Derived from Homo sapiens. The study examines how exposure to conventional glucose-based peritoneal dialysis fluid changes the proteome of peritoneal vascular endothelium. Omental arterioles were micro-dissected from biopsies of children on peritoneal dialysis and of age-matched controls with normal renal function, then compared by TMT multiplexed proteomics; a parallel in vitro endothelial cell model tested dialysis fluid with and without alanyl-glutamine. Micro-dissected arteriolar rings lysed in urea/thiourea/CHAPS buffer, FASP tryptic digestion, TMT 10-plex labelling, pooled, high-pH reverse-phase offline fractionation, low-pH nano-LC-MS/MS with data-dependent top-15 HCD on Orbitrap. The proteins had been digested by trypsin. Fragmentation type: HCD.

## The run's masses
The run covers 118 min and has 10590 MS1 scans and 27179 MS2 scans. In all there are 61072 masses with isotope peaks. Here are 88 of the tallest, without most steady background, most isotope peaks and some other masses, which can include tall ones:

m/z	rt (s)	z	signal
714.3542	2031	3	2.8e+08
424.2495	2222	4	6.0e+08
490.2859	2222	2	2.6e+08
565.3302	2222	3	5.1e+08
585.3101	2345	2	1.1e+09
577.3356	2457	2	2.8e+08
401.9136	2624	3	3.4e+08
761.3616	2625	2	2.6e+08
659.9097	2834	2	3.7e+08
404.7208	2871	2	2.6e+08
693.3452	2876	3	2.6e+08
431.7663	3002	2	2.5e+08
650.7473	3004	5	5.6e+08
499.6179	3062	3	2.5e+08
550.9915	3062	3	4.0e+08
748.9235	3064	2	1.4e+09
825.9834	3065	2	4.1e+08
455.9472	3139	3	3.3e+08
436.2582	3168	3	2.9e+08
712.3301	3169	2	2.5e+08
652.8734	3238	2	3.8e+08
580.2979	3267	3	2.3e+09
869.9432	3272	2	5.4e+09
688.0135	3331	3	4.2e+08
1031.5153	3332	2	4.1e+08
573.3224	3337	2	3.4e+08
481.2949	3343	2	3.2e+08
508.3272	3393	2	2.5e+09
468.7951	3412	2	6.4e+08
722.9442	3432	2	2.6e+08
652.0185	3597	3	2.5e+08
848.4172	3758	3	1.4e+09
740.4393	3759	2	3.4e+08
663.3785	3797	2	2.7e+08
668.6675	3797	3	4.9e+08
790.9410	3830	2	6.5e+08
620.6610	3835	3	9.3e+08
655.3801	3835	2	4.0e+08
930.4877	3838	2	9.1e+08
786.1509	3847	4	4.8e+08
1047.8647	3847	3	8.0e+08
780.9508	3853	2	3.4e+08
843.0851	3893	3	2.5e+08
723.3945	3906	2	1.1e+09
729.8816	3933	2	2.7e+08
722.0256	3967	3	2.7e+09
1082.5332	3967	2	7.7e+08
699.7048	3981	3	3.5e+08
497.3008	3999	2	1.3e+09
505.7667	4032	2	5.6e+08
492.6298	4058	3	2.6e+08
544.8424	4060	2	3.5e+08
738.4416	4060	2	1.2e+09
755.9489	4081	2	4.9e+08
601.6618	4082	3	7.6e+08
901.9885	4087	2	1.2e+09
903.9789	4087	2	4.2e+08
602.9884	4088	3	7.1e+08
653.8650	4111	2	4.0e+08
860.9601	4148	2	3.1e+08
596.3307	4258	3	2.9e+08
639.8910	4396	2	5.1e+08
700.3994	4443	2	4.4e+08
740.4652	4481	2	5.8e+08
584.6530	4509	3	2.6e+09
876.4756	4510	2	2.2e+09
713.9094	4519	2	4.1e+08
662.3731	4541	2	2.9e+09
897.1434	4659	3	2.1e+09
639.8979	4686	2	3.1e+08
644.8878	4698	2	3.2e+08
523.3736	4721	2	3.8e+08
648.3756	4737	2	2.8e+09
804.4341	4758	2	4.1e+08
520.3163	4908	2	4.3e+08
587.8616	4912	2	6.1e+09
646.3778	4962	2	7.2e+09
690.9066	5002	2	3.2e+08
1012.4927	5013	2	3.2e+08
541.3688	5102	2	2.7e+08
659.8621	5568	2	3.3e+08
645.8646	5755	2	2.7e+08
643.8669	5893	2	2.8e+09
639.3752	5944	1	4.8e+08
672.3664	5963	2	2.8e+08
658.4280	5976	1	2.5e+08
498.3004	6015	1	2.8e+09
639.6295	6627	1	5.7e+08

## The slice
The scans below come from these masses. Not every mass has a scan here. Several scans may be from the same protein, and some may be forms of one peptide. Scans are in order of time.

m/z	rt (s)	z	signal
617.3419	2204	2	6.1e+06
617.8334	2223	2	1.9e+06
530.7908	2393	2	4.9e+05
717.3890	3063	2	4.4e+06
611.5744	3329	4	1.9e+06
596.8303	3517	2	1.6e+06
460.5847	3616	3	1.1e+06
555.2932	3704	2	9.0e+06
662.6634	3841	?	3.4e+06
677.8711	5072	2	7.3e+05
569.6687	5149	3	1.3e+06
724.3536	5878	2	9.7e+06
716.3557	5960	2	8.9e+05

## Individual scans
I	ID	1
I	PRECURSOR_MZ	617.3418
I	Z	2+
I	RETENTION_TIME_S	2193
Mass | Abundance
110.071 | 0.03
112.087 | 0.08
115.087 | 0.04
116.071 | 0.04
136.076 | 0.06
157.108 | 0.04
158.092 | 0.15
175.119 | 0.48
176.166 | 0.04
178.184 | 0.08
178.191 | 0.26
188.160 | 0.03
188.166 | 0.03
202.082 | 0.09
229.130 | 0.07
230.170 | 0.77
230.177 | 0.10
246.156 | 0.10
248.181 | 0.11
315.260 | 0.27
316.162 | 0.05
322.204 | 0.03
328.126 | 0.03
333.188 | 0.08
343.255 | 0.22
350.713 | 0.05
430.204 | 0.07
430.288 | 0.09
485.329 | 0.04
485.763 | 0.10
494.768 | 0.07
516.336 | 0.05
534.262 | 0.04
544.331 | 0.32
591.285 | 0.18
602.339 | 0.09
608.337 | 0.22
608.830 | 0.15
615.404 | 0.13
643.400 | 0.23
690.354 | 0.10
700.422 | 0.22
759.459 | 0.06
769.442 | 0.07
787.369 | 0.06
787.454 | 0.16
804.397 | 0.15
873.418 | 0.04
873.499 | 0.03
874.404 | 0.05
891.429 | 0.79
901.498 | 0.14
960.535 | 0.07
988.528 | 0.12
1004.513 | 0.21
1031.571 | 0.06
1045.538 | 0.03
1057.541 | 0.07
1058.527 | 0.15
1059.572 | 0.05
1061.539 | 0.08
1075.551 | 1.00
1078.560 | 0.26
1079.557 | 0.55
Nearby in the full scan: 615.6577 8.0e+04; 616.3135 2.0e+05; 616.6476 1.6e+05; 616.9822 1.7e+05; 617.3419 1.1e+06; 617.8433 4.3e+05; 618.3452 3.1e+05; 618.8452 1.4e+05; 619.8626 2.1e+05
Peak annotations:
- 175.119: y1
- 246.156: y2
- 333.188: y3
- 534.262: y5
- 591.285: y6
- 690.354: y7
- 804.397: y8
- 891.429: y9
- 343.255: b1
- 430.288: b2
- 544.331: b3
- 643.400: b4
- 700.422: b5
- 787.454: b6
- 901.498: b7
- 988.528: b8
- 1059.572: b9
- 157.108: y1-18
- 158.092: y1-17
- 229.130: y2-17
- 316.162: y3-17
- 430.204: y4-17
- 787.369: y8-17
- 873.418: y9-18
- 874.404: y9-17
- 769.442: b6-18
- 315.260: a1
- 516.336: a3
- 615.404: a4
- 759.459: a6
- 873.499: a7
- 960.535: a8
- 1031.571: a9
- 608.337: prec-18^2
- 608.830: prec-17^2
- 202.082: int SN
- 112.087: imm. R-17
- 230.170: tag ion
Match: [+229.1629]-ISNVGSNSAR - 99%

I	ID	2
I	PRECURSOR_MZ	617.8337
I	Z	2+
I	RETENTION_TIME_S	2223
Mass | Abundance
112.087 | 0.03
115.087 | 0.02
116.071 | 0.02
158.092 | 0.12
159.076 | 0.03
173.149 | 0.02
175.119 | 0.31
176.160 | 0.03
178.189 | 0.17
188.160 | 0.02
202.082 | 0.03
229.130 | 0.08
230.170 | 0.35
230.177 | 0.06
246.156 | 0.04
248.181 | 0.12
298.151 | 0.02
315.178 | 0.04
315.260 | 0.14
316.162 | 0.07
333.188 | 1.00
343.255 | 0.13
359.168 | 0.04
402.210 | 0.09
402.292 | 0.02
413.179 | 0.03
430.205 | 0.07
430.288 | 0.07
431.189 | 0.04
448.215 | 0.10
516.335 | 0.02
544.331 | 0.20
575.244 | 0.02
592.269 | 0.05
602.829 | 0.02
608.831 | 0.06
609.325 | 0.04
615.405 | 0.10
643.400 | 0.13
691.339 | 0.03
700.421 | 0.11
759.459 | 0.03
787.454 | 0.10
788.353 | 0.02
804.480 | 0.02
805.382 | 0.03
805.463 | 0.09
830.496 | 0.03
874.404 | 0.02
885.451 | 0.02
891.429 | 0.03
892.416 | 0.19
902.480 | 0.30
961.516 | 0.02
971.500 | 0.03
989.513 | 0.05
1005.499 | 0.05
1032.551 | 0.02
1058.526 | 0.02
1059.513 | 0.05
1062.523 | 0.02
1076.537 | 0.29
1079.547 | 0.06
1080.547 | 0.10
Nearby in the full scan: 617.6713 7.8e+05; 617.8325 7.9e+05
Against scan 1, the neutral mass is about 0.98 Da heavier. Shared peaks include that scan's b2, b3, b4, b5, b6, y1, y2 and y3. Moved by the same mass: scan 1's b7 to 902.480, b8 to 989.513, y6 to 592.269, y7 to 691.339, y8 to 805.382.
Peak annotations:
- 175.119: y1
- 246.156: y2
- 333.188: y3
- 448.215: y4
- 592.269: y6
- 691.339: y7
- 805.382: y8
- 892.416: y9
- 343.255: b1
- 430.288: b2
- 544.331: b3
- 643.400: b4
- 700.421: b5
- 787.454: b6
- 902.480: b7
- 989.513: b8
- 158.092: y1-17
- 229.130: y2-17
- 315.178: y3-18
- 316.162: y3-17
- 430.205: y4-18
- 431.189: y4-17
- 575.244: y6-17
- 788.353: y8-17
- 874.404: y9-18
- 885.451: b7-17
- 971.500: b8-18
- 315.260: a1
- 402.292: a2
- 516.335: a3
- 615.405: a4
- 759.459: a6
- 961.516: a8
- 608.831: prec-18^2
- 609.325: prec-17^2
- 159.076: int SA
- 202.082: int SN
- 112.087: imm. R-17
- 230.170: tag ion
Match: [+229.1629]-ISNVGSN[+0.9840]SAR - 99%

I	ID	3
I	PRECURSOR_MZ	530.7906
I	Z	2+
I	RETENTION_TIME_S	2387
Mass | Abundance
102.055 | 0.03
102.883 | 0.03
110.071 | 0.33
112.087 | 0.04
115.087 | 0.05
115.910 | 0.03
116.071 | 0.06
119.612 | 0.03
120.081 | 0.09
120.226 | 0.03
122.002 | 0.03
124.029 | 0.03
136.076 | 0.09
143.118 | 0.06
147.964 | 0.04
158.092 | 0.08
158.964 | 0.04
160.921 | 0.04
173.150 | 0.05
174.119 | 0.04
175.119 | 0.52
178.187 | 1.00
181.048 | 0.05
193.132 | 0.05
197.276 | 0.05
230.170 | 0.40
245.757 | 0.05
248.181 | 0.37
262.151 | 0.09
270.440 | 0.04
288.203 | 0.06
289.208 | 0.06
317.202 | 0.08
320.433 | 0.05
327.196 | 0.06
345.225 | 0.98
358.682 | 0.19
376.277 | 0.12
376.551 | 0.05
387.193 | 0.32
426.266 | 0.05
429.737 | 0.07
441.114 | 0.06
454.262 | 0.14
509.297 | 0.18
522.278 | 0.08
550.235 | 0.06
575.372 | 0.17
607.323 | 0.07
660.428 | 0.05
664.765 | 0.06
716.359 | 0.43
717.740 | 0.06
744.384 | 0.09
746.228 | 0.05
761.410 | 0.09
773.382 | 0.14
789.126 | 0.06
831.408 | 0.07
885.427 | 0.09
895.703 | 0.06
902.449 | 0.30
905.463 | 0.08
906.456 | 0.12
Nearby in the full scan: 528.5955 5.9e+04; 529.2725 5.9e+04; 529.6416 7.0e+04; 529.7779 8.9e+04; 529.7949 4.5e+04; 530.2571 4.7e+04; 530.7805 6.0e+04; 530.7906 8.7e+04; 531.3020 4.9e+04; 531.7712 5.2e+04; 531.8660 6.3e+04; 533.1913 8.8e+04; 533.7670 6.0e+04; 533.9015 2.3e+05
Peak annotations:
- 175.119: y1
- 288.203: y2
- 345.225: y3
- 607.323: y5
- 744.384: y6
- 317.202: b1
- 454.262: b2
- 716.359: b4
- 358.682: b4^2
- 773.382: b5
- 387.193: b5^2
- 158.092: y1-17
- 289.208: a1
- 426.266: a2
- 522.278: prec-17^2
- 110.071: imm. H
- 112.087: imm. R-17
- 120.081: imm. F
- 230.170: tag ion
Match: [+229.1629]-SHFDGIR - 80%

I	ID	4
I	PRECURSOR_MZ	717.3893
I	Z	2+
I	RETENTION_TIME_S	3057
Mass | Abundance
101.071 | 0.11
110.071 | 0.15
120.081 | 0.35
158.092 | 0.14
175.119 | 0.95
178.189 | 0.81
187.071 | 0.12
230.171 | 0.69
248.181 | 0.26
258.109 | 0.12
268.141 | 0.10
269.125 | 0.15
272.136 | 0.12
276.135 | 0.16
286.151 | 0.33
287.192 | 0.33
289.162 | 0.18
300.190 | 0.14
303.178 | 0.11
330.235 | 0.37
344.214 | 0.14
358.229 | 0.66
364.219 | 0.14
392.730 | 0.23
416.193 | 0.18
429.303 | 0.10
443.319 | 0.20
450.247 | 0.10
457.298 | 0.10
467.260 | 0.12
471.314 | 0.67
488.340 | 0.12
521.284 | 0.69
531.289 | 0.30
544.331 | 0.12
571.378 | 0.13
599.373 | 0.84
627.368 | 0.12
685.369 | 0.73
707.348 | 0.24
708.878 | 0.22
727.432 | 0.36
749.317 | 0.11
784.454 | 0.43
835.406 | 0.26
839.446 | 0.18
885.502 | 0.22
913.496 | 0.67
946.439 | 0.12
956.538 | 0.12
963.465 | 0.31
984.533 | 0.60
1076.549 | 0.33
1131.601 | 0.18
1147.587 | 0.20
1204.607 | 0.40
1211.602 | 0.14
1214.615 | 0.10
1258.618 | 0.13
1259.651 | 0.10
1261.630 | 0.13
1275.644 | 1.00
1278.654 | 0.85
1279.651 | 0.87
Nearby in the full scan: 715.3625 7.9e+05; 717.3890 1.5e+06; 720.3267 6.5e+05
Peak annotations:
- 175.119: y1
- 303.178: y2
- 450.247: y3
- 521.284: y4
- 707.348: y6
- 835.406: y7
- 963.465: y8
- 1076.549: y9
- 1147.587: y10
- 287.192: b1
- 358.229: b2
- 471.314: b3
- 599.373: b4
- 727.432: b5
- 784.454: b6
- 913.496: b7
- 984.533: b8
- 1131.601: b9
- 1259.651: b10
- 158.092: y1-17
- 286.151: y2-17
- 946.439: y8-17
- 330.235: a2
- 443.319: a3
- 571.378: a4
- 885.502: a7
- 956.538: a8
- 708.878: prec-17^2
- 187.071: int GE
- 258.109: int GEA
- 276.135: int FQ
- 101.071: imm. Q
- 120.081: imm. F
- 230.171: tag ion
Match: [+229.1629]-GALQQGEAFQR - 99%

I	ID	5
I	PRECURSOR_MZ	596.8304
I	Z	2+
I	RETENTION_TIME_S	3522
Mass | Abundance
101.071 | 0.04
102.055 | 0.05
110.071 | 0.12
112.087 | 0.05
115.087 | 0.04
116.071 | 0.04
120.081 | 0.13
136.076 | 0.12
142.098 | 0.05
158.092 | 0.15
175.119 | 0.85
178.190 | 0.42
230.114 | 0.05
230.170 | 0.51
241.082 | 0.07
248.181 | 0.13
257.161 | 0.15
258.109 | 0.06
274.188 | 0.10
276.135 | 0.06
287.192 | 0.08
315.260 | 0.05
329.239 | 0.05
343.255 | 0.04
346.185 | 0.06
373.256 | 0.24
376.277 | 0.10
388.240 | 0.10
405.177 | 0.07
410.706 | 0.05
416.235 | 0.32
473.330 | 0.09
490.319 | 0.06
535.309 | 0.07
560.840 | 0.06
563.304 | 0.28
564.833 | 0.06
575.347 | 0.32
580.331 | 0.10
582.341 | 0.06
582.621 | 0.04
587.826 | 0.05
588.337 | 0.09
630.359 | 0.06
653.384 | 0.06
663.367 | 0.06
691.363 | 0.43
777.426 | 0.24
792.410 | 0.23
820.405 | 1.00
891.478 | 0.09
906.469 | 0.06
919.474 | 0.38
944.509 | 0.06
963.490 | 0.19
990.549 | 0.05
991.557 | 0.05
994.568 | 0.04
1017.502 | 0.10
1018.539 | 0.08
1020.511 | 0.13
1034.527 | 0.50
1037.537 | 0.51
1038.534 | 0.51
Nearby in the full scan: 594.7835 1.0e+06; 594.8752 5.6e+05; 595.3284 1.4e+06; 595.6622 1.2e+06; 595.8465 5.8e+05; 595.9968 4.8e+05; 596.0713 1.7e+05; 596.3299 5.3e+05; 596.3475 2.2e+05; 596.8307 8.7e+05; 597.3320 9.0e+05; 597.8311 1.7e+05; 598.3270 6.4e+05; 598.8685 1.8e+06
Peak annotations:
- 175.119: y1
- 274.188: y2
- 373.256: y3
- 630.359: y5
- 777.426: y6
- 906.469: y7
- 287.192: b1
- 416.235: b2
- 563.304: b3
- 691.363: b4
- 820.405: b5
- 919.474: b6
- 1018.539: b7
- 158.092: y1-17
- 257.161: y2-17
- 388.240: a2
- 535.309: a3
- 663.367: a4
- 792.410: a5
- 891.478: a6
- 990.549: a7
- 587.826: prec-18^2
- 230.114: int QE-28
- 258.109: int QE
- 276.135: int FQ
- 405.177: int EFQ
- 101.071: imm. Q
- 102.055: imm. E
- 112.087: imm. R-17
- 120.081: imm. F
- 230.170: tag ion
- 991.557: a7 isotope
Match: [+229.1629]-GEFQEVVR - 99%

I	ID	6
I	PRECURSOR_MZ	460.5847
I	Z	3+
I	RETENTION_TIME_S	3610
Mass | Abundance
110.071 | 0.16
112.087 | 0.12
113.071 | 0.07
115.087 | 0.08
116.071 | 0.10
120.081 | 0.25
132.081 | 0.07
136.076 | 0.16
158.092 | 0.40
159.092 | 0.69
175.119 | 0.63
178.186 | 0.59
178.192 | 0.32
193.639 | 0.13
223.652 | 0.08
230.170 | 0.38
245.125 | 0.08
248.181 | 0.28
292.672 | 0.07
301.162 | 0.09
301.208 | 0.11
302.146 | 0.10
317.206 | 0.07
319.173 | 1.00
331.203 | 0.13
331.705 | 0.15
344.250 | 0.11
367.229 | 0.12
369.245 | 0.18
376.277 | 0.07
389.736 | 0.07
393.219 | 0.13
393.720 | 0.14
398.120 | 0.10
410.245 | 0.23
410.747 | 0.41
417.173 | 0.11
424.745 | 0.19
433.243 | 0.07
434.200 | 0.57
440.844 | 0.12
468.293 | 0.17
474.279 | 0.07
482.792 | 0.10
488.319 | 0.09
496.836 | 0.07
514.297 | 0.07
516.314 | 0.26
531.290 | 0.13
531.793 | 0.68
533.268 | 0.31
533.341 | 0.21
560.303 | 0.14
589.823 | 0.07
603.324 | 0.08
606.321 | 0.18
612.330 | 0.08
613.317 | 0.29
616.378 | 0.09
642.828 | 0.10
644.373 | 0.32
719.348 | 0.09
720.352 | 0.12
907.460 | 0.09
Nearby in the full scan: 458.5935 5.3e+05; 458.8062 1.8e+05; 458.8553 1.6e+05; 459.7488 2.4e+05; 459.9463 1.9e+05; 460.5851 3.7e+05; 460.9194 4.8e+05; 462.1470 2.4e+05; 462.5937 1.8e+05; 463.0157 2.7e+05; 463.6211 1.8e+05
Peak annotations:
- 175.119: y1
- 319.173: y3
- 434.200: y4
- 533.268: y5
- 719.348: y6
- 193.639: b1^2
- 533.341: b2
- 331.203: b3^2
- 531.290: b6^2
- 158.092: y1-17
- 245.125: y2-17
- 301.162: y3-18
- 302.146: y3-17
- 417.173: y4-17
- 516.314: b2-17
- 644.373: b3-17
- 112.087: imm. R-17
- 120.081: imm. F
- 159.092: imm. W
- 230.170: tag ion
Match: [+229.1629]-RFQWVDGSR - 99%

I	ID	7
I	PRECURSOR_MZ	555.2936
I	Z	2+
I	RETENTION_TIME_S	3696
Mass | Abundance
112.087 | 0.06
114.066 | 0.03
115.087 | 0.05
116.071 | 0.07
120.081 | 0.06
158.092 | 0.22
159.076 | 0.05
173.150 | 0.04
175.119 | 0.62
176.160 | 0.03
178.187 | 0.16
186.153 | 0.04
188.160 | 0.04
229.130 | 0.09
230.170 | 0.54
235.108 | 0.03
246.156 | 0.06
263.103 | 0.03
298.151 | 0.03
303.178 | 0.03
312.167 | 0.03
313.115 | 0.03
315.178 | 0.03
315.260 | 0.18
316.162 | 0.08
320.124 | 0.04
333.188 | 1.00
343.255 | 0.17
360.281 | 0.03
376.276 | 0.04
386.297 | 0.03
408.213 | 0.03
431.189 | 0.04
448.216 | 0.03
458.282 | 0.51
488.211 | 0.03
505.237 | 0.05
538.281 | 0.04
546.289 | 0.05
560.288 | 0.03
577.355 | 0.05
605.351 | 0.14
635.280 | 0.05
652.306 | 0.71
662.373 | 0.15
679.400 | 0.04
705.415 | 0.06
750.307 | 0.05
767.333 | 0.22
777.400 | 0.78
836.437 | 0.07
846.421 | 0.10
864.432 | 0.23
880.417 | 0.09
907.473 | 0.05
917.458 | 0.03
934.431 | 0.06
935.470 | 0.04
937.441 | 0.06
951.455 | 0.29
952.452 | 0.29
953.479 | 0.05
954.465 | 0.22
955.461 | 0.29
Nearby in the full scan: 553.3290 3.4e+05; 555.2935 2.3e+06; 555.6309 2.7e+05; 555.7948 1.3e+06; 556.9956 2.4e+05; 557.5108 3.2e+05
Peak annotations:
- 175.119: y1
- 246.156: y2
- 333.188: y3
- 448.216: y4
- 505.237: y5
- 652.306: y6
- 767.333: y7
- 343.255: b1
- 458.282: b2
- 605.351: b3
- 662.373: b4
- 777.400: b5
- 864.432: b6
- 935.470: b7
- 158.092: y1-17
- 229.130: y2-17
- 315.178: y3-18
- 316.162: y3-17
- 431.189: y4-17
- 488.211: y5-17
- 635.280: y6-17
- 750.307: y7-17
- 846.421: b6-18
- 917.458: b7-18
- 315.260: a1
- 577.355: a3
- 836.437: a6
- 907.473: a7
- 546.289: prec-18^2
- 159.076: int SA
- 235.108: int DF-28
- 263.103: int DF
- 320.124: int DFG
- 112.087: imm. R-17
- 120.081: imm. F
- 230.170: tag ion
Match: [+229.1629]-IDFGDSAR - 99%

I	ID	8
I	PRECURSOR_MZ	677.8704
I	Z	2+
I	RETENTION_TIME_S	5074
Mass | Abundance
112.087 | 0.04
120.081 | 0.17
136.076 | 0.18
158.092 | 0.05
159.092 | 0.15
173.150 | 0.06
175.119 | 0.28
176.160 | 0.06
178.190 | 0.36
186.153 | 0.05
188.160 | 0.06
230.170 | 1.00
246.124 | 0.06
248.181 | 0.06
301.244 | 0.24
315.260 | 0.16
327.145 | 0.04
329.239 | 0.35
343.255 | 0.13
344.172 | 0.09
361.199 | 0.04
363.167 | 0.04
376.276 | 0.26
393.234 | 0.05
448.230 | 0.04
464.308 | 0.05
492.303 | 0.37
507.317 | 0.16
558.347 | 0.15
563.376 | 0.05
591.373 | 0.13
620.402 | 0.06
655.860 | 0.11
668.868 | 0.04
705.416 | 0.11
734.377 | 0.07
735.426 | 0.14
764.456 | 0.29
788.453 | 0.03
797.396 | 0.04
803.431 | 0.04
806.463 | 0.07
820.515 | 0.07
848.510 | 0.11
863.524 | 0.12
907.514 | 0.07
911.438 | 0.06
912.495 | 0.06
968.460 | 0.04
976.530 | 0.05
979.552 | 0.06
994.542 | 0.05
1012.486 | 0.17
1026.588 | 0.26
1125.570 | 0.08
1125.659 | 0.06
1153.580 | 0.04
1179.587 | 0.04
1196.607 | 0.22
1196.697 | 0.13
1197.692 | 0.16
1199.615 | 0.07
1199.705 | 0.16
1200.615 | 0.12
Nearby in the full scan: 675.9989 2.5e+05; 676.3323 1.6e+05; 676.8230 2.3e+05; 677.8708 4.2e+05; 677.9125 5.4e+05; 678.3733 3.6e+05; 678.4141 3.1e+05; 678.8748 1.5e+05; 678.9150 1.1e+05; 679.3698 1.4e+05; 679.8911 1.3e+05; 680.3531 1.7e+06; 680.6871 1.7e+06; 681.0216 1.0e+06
Peak annotations:
- 175.119: y1
- 361.199: y2
- 448.230: y3
- 797.396: y6
- 911.438: y7
- 1012.486: y8
- 343.255: b1
- 558.347: b3
- 705.416: b4
- 806.463: b5
- 907.514: b6
- 994.542: b7
- 158.092: y1-17
- 344.172: y2-17
- 788.453: b5-18
- 976.530: b7-18
- 315.260: a1
- 668.868: prec-18^2
- 363.167: int TNF
- 112.087: imm. R-17
- 120.081: imm. F
- 159.092: imm. W
- 230.170: tag ion
Match: [+229.1629]-ITNFTTSWR - 99%
Probable second peptide in the scan: [+229.1629]-VYVSGLMK[+229.1629] [z=2] - y1 376.276, b2 492.303, y2 507.317, b3 591.373, y3 620.402, b5 735.426, y5 764.456, b6 848.510, y6 863.524, b7 979.552, y7 1026.588

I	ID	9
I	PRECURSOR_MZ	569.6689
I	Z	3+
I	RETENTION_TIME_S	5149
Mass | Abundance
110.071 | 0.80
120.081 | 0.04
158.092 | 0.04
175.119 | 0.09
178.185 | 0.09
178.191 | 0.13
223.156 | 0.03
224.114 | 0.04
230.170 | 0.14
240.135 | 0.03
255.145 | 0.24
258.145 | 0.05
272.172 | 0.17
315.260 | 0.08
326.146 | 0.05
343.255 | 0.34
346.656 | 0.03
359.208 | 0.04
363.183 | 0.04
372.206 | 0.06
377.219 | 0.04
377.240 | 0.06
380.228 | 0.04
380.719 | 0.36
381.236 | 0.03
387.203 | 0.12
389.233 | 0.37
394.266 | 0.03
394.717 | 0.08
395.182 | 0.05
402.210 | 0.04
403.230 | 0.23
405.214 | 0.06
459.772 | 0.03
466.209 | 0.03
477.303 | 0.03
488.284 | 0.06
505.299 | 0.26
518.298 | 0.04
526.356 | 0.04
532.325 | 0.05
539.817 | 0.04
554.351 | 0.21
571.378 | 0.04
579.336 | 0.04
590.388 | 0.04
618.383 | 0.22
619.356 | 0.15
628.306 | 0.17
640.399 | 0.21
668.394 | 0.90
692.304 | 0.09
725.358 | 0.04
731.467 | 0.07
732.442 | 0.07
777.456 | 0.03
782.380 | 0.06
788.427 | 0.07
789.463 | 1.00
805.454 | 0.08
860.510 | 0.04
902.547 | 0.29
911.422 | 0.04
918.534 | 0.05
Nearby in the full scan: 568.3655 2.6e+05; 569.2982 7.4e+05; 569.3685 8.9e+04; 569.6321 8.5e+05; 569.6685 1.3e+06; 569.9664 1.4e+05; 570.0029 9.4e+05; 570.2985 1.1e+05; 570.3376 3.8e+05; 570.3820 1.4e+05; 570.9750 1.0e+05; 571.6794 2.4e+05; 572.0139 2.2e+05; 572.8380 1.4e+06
Peak annotations:
- 175.119: y1
- 272.172: y2
- 532.325: y4
- 619.356: y5
- 732.442: y6
- 789.463: y7
- 902.547: y8
- 343.255: b1
- 554.351: b3
- 668.394: b4
- 805.454: b5
- 403.230: b5^2
- 918.534: b6
- 459.772: b6^2
- 488.284: b7^2
- 158.092: y1-17
- 255.145: y2-17
- 788.427: b5-17
- 394.717: b5-17^2
- 579.336: b9-18^2
- 315.260: a1
- 526.356: a3
- 640.399: a4
- 777.456: a5
- 240.135: int GIS-18
- 258.145: int GIS
- 326.146: int PNN
- 405.214: int GISF
- 110.071: imm. H
- 120.081: imm. F
- 230.170: tag ion
Match: [+229.1629]-LPNNHIGISFIPR - 99%
Probable second peptide in the scan: [+229.1629]-FQLLEGPPESM[+15.9949]GR [z=3] - y4 466.209, b2 505.299, b3 618.383, y6 692.304, b4 731.467, b5 860.510

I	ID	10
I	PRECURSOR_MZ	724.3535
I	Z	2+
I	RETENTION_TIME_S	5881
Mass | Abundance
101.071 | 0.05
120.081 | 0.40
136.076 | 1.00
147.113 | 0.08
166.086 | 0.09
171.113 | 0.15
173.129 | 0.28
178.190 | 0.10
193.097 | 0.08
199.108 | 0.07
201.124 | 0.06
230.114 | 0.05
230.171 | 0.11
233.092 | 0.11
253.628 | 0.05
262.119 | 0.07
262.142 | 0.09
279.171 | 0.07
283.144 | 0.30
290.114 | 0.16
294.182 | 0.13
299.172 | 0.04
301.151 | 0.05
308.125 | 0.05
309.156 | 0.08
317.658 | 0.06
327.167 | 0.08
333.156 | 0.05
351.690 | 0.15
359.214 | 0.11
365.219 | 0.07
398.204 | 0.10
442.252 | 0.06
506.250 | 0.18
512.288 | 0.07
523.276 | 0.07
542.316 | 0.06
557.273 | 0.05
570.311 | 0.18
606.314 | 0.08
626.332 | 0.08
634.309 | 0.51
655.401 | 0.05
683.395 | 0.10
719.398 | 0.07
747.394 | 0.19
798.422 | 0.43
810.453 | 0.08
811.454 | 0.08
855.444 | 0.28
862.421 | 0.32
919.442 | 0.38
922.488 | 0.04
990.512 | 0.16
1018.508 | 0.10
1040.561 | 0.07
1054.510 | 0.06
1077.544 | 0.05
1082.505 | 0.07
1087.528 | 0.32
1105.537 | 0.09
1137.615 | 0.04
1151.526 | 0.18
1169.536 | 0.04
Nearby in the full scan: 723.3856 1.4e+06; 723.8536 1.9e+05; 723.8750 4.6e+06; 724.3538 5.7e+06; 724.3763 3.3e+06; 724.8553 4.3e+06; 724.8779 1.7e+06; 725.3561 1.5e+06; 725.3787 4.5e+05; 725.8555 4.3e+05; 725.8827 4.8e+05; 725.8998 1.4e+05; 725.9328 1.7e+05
Peak annotations:
- 166.086: y1
- 279.171: y2
- 359.214: b1
- 506.250: b2
- 634.309: b3
- 747.394: b4
- 862.421: b5
- 919.442: b6
- 1082.505: b7
- 1169.536: b8
- 442.252: b2-64
- 570.311: b3-64
- 683.395: b4-64
- 798.422: b5-64
- 855.444: b6-64
- 1018.508: b7-64
- 1105.537: b8-64
- 1151.526: b8-18
- 606.314: a3
- 719.398: a4
- 1054.510: a7
- 173.129: int SI-28
- 201.124: int SI
- 290.114: int GYS-18
- 308.125: int GYS
- 101.071: imm. Q
- 120.081: imm. F
- 136.076: imm. Y
- 230.171: tag ion
Match: [+229.1629]-EM[+15.9949]QLDGYSIF - 99%

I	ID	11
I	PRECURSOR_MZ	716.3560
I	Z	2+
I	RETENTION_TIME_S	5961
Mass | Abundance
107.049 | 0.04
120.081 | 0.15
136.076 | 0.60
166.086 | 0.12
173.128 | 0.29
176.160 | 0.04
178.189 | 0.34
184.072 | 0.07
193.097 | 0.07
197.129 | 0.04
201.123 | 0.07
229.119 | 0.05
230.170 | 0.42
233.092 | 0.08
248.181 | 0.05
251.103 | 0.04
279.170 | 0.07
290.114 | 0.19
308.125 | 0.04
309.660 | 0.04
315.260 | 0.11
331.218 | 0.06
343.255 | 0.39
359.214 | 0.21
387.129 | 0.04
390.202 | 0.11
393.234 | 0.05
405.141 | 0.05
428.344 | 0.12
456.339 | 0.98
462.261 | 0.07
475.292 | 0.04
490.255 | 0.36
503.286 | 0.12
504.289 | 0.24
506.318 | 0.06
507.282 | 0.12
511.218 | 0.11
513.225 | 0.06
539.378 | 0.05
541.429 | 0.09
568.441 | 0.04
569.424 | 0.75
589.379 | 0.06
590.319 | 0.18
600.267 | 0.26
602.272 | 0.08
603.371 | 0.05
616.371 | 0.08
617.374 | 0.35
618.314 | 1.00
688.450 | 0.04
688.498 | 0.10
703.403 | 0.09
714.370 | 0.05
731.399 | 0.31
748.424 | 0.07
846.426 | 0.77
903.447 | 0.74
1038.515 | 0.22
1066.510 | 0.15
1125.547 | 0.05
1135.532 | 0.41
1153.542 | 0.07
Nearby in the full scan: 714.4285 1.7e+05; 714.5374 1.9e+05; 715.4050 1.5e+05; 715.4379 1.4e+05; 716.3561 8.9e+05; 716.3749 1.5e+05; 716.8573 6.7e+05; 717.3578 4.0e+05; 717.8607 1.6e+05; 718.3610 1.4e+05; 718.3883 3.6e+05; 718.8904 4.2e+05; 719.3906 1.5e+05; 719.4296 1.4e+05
Relative to scan 10, the neutral mass is about 16.00 Da lighter. Shared peaks include scan 10's b1, y1 and y2. Shifted by that mass: scan 10's b2 to 490.255, b3 to 618.314, b4 to 731.399, b5 to 846.426, b6 to 903.447.
Peak annotations:
- 166.086: y1
- 279.170: y2
- 359.214: b1
- 490.255: b2
- 618.314: b3
- 731.399: b4
- 846.426: b5
- 903.447: b6
- 1066.510: b7
- 1153.542: b8
- 714.370: b4-17
- 1135.532: b8-18
- 331.218: a1
- 462.261: a2
- 590.319: a3
- 703.403: a4
- 1038.515: a7
- 1125.547: a8
- 173.128: int SI-28
- 201.123: int SI
- 229.119: int LD
- 233.092: int YS-18
- 251.103: int YS
- 290.114: int GYS-18
- 308.125: int GYS
- 120.081: imm. F
- 136.076: imm. Y
- 230.170: tag ion
Match: [+229.1629]-EMQLDGYSIF - 99%

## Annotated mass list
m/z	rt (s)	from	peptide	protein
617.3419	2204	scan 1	[+229.1629]-ISNVGSNSAR	COL14A1
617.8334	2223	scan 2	[+229.1629]-ISNVGSN[+0.9840]SAR	COL14A1
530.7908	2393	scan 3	[+229.1629]-SHFDGIR (uncertain)	STRN, if the peptide is right
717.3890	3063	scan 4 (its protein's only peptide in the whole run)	[+229.1629]-GALQQGEAFQR	PBXIP1 (rests on one peptide)
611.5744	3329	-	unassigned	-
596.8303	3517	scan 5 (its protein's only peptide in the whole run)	[+229.1629]-GEFQEVVR	TBL2 (or a close relative) (rests on one peptide)
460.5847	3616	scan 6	[+229.1629]-RFQWVDGSR	PRG2
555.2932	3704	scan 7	[+229.1629]-IDFGDSAR	GNAI1
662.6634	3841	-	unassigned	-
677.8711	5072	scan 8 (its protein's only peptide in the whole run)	[+229.1629]-ITNFTTSWR	EHBP1L1 (or a close relative) (rests on one peptide)
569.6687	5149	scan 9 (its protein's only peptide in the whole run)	[+229.1629]-LPNNHIGISFIPR	FLNB (rests on one peptide)
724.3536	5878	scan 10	[+229.1629]-EM[+15.9949]QLDGYSIF	COL14A1
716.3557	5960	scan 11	[+229.1629]-EMQLDGYSIF	COL14A1

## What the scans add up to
- Scans 1, 2, 10 and 11: 2 peptides of Collagen alpha-1(XIV) chain (COL14A1, Q05707). These scans cover residues 543-552 and 1156-1165 of its 1796 residues.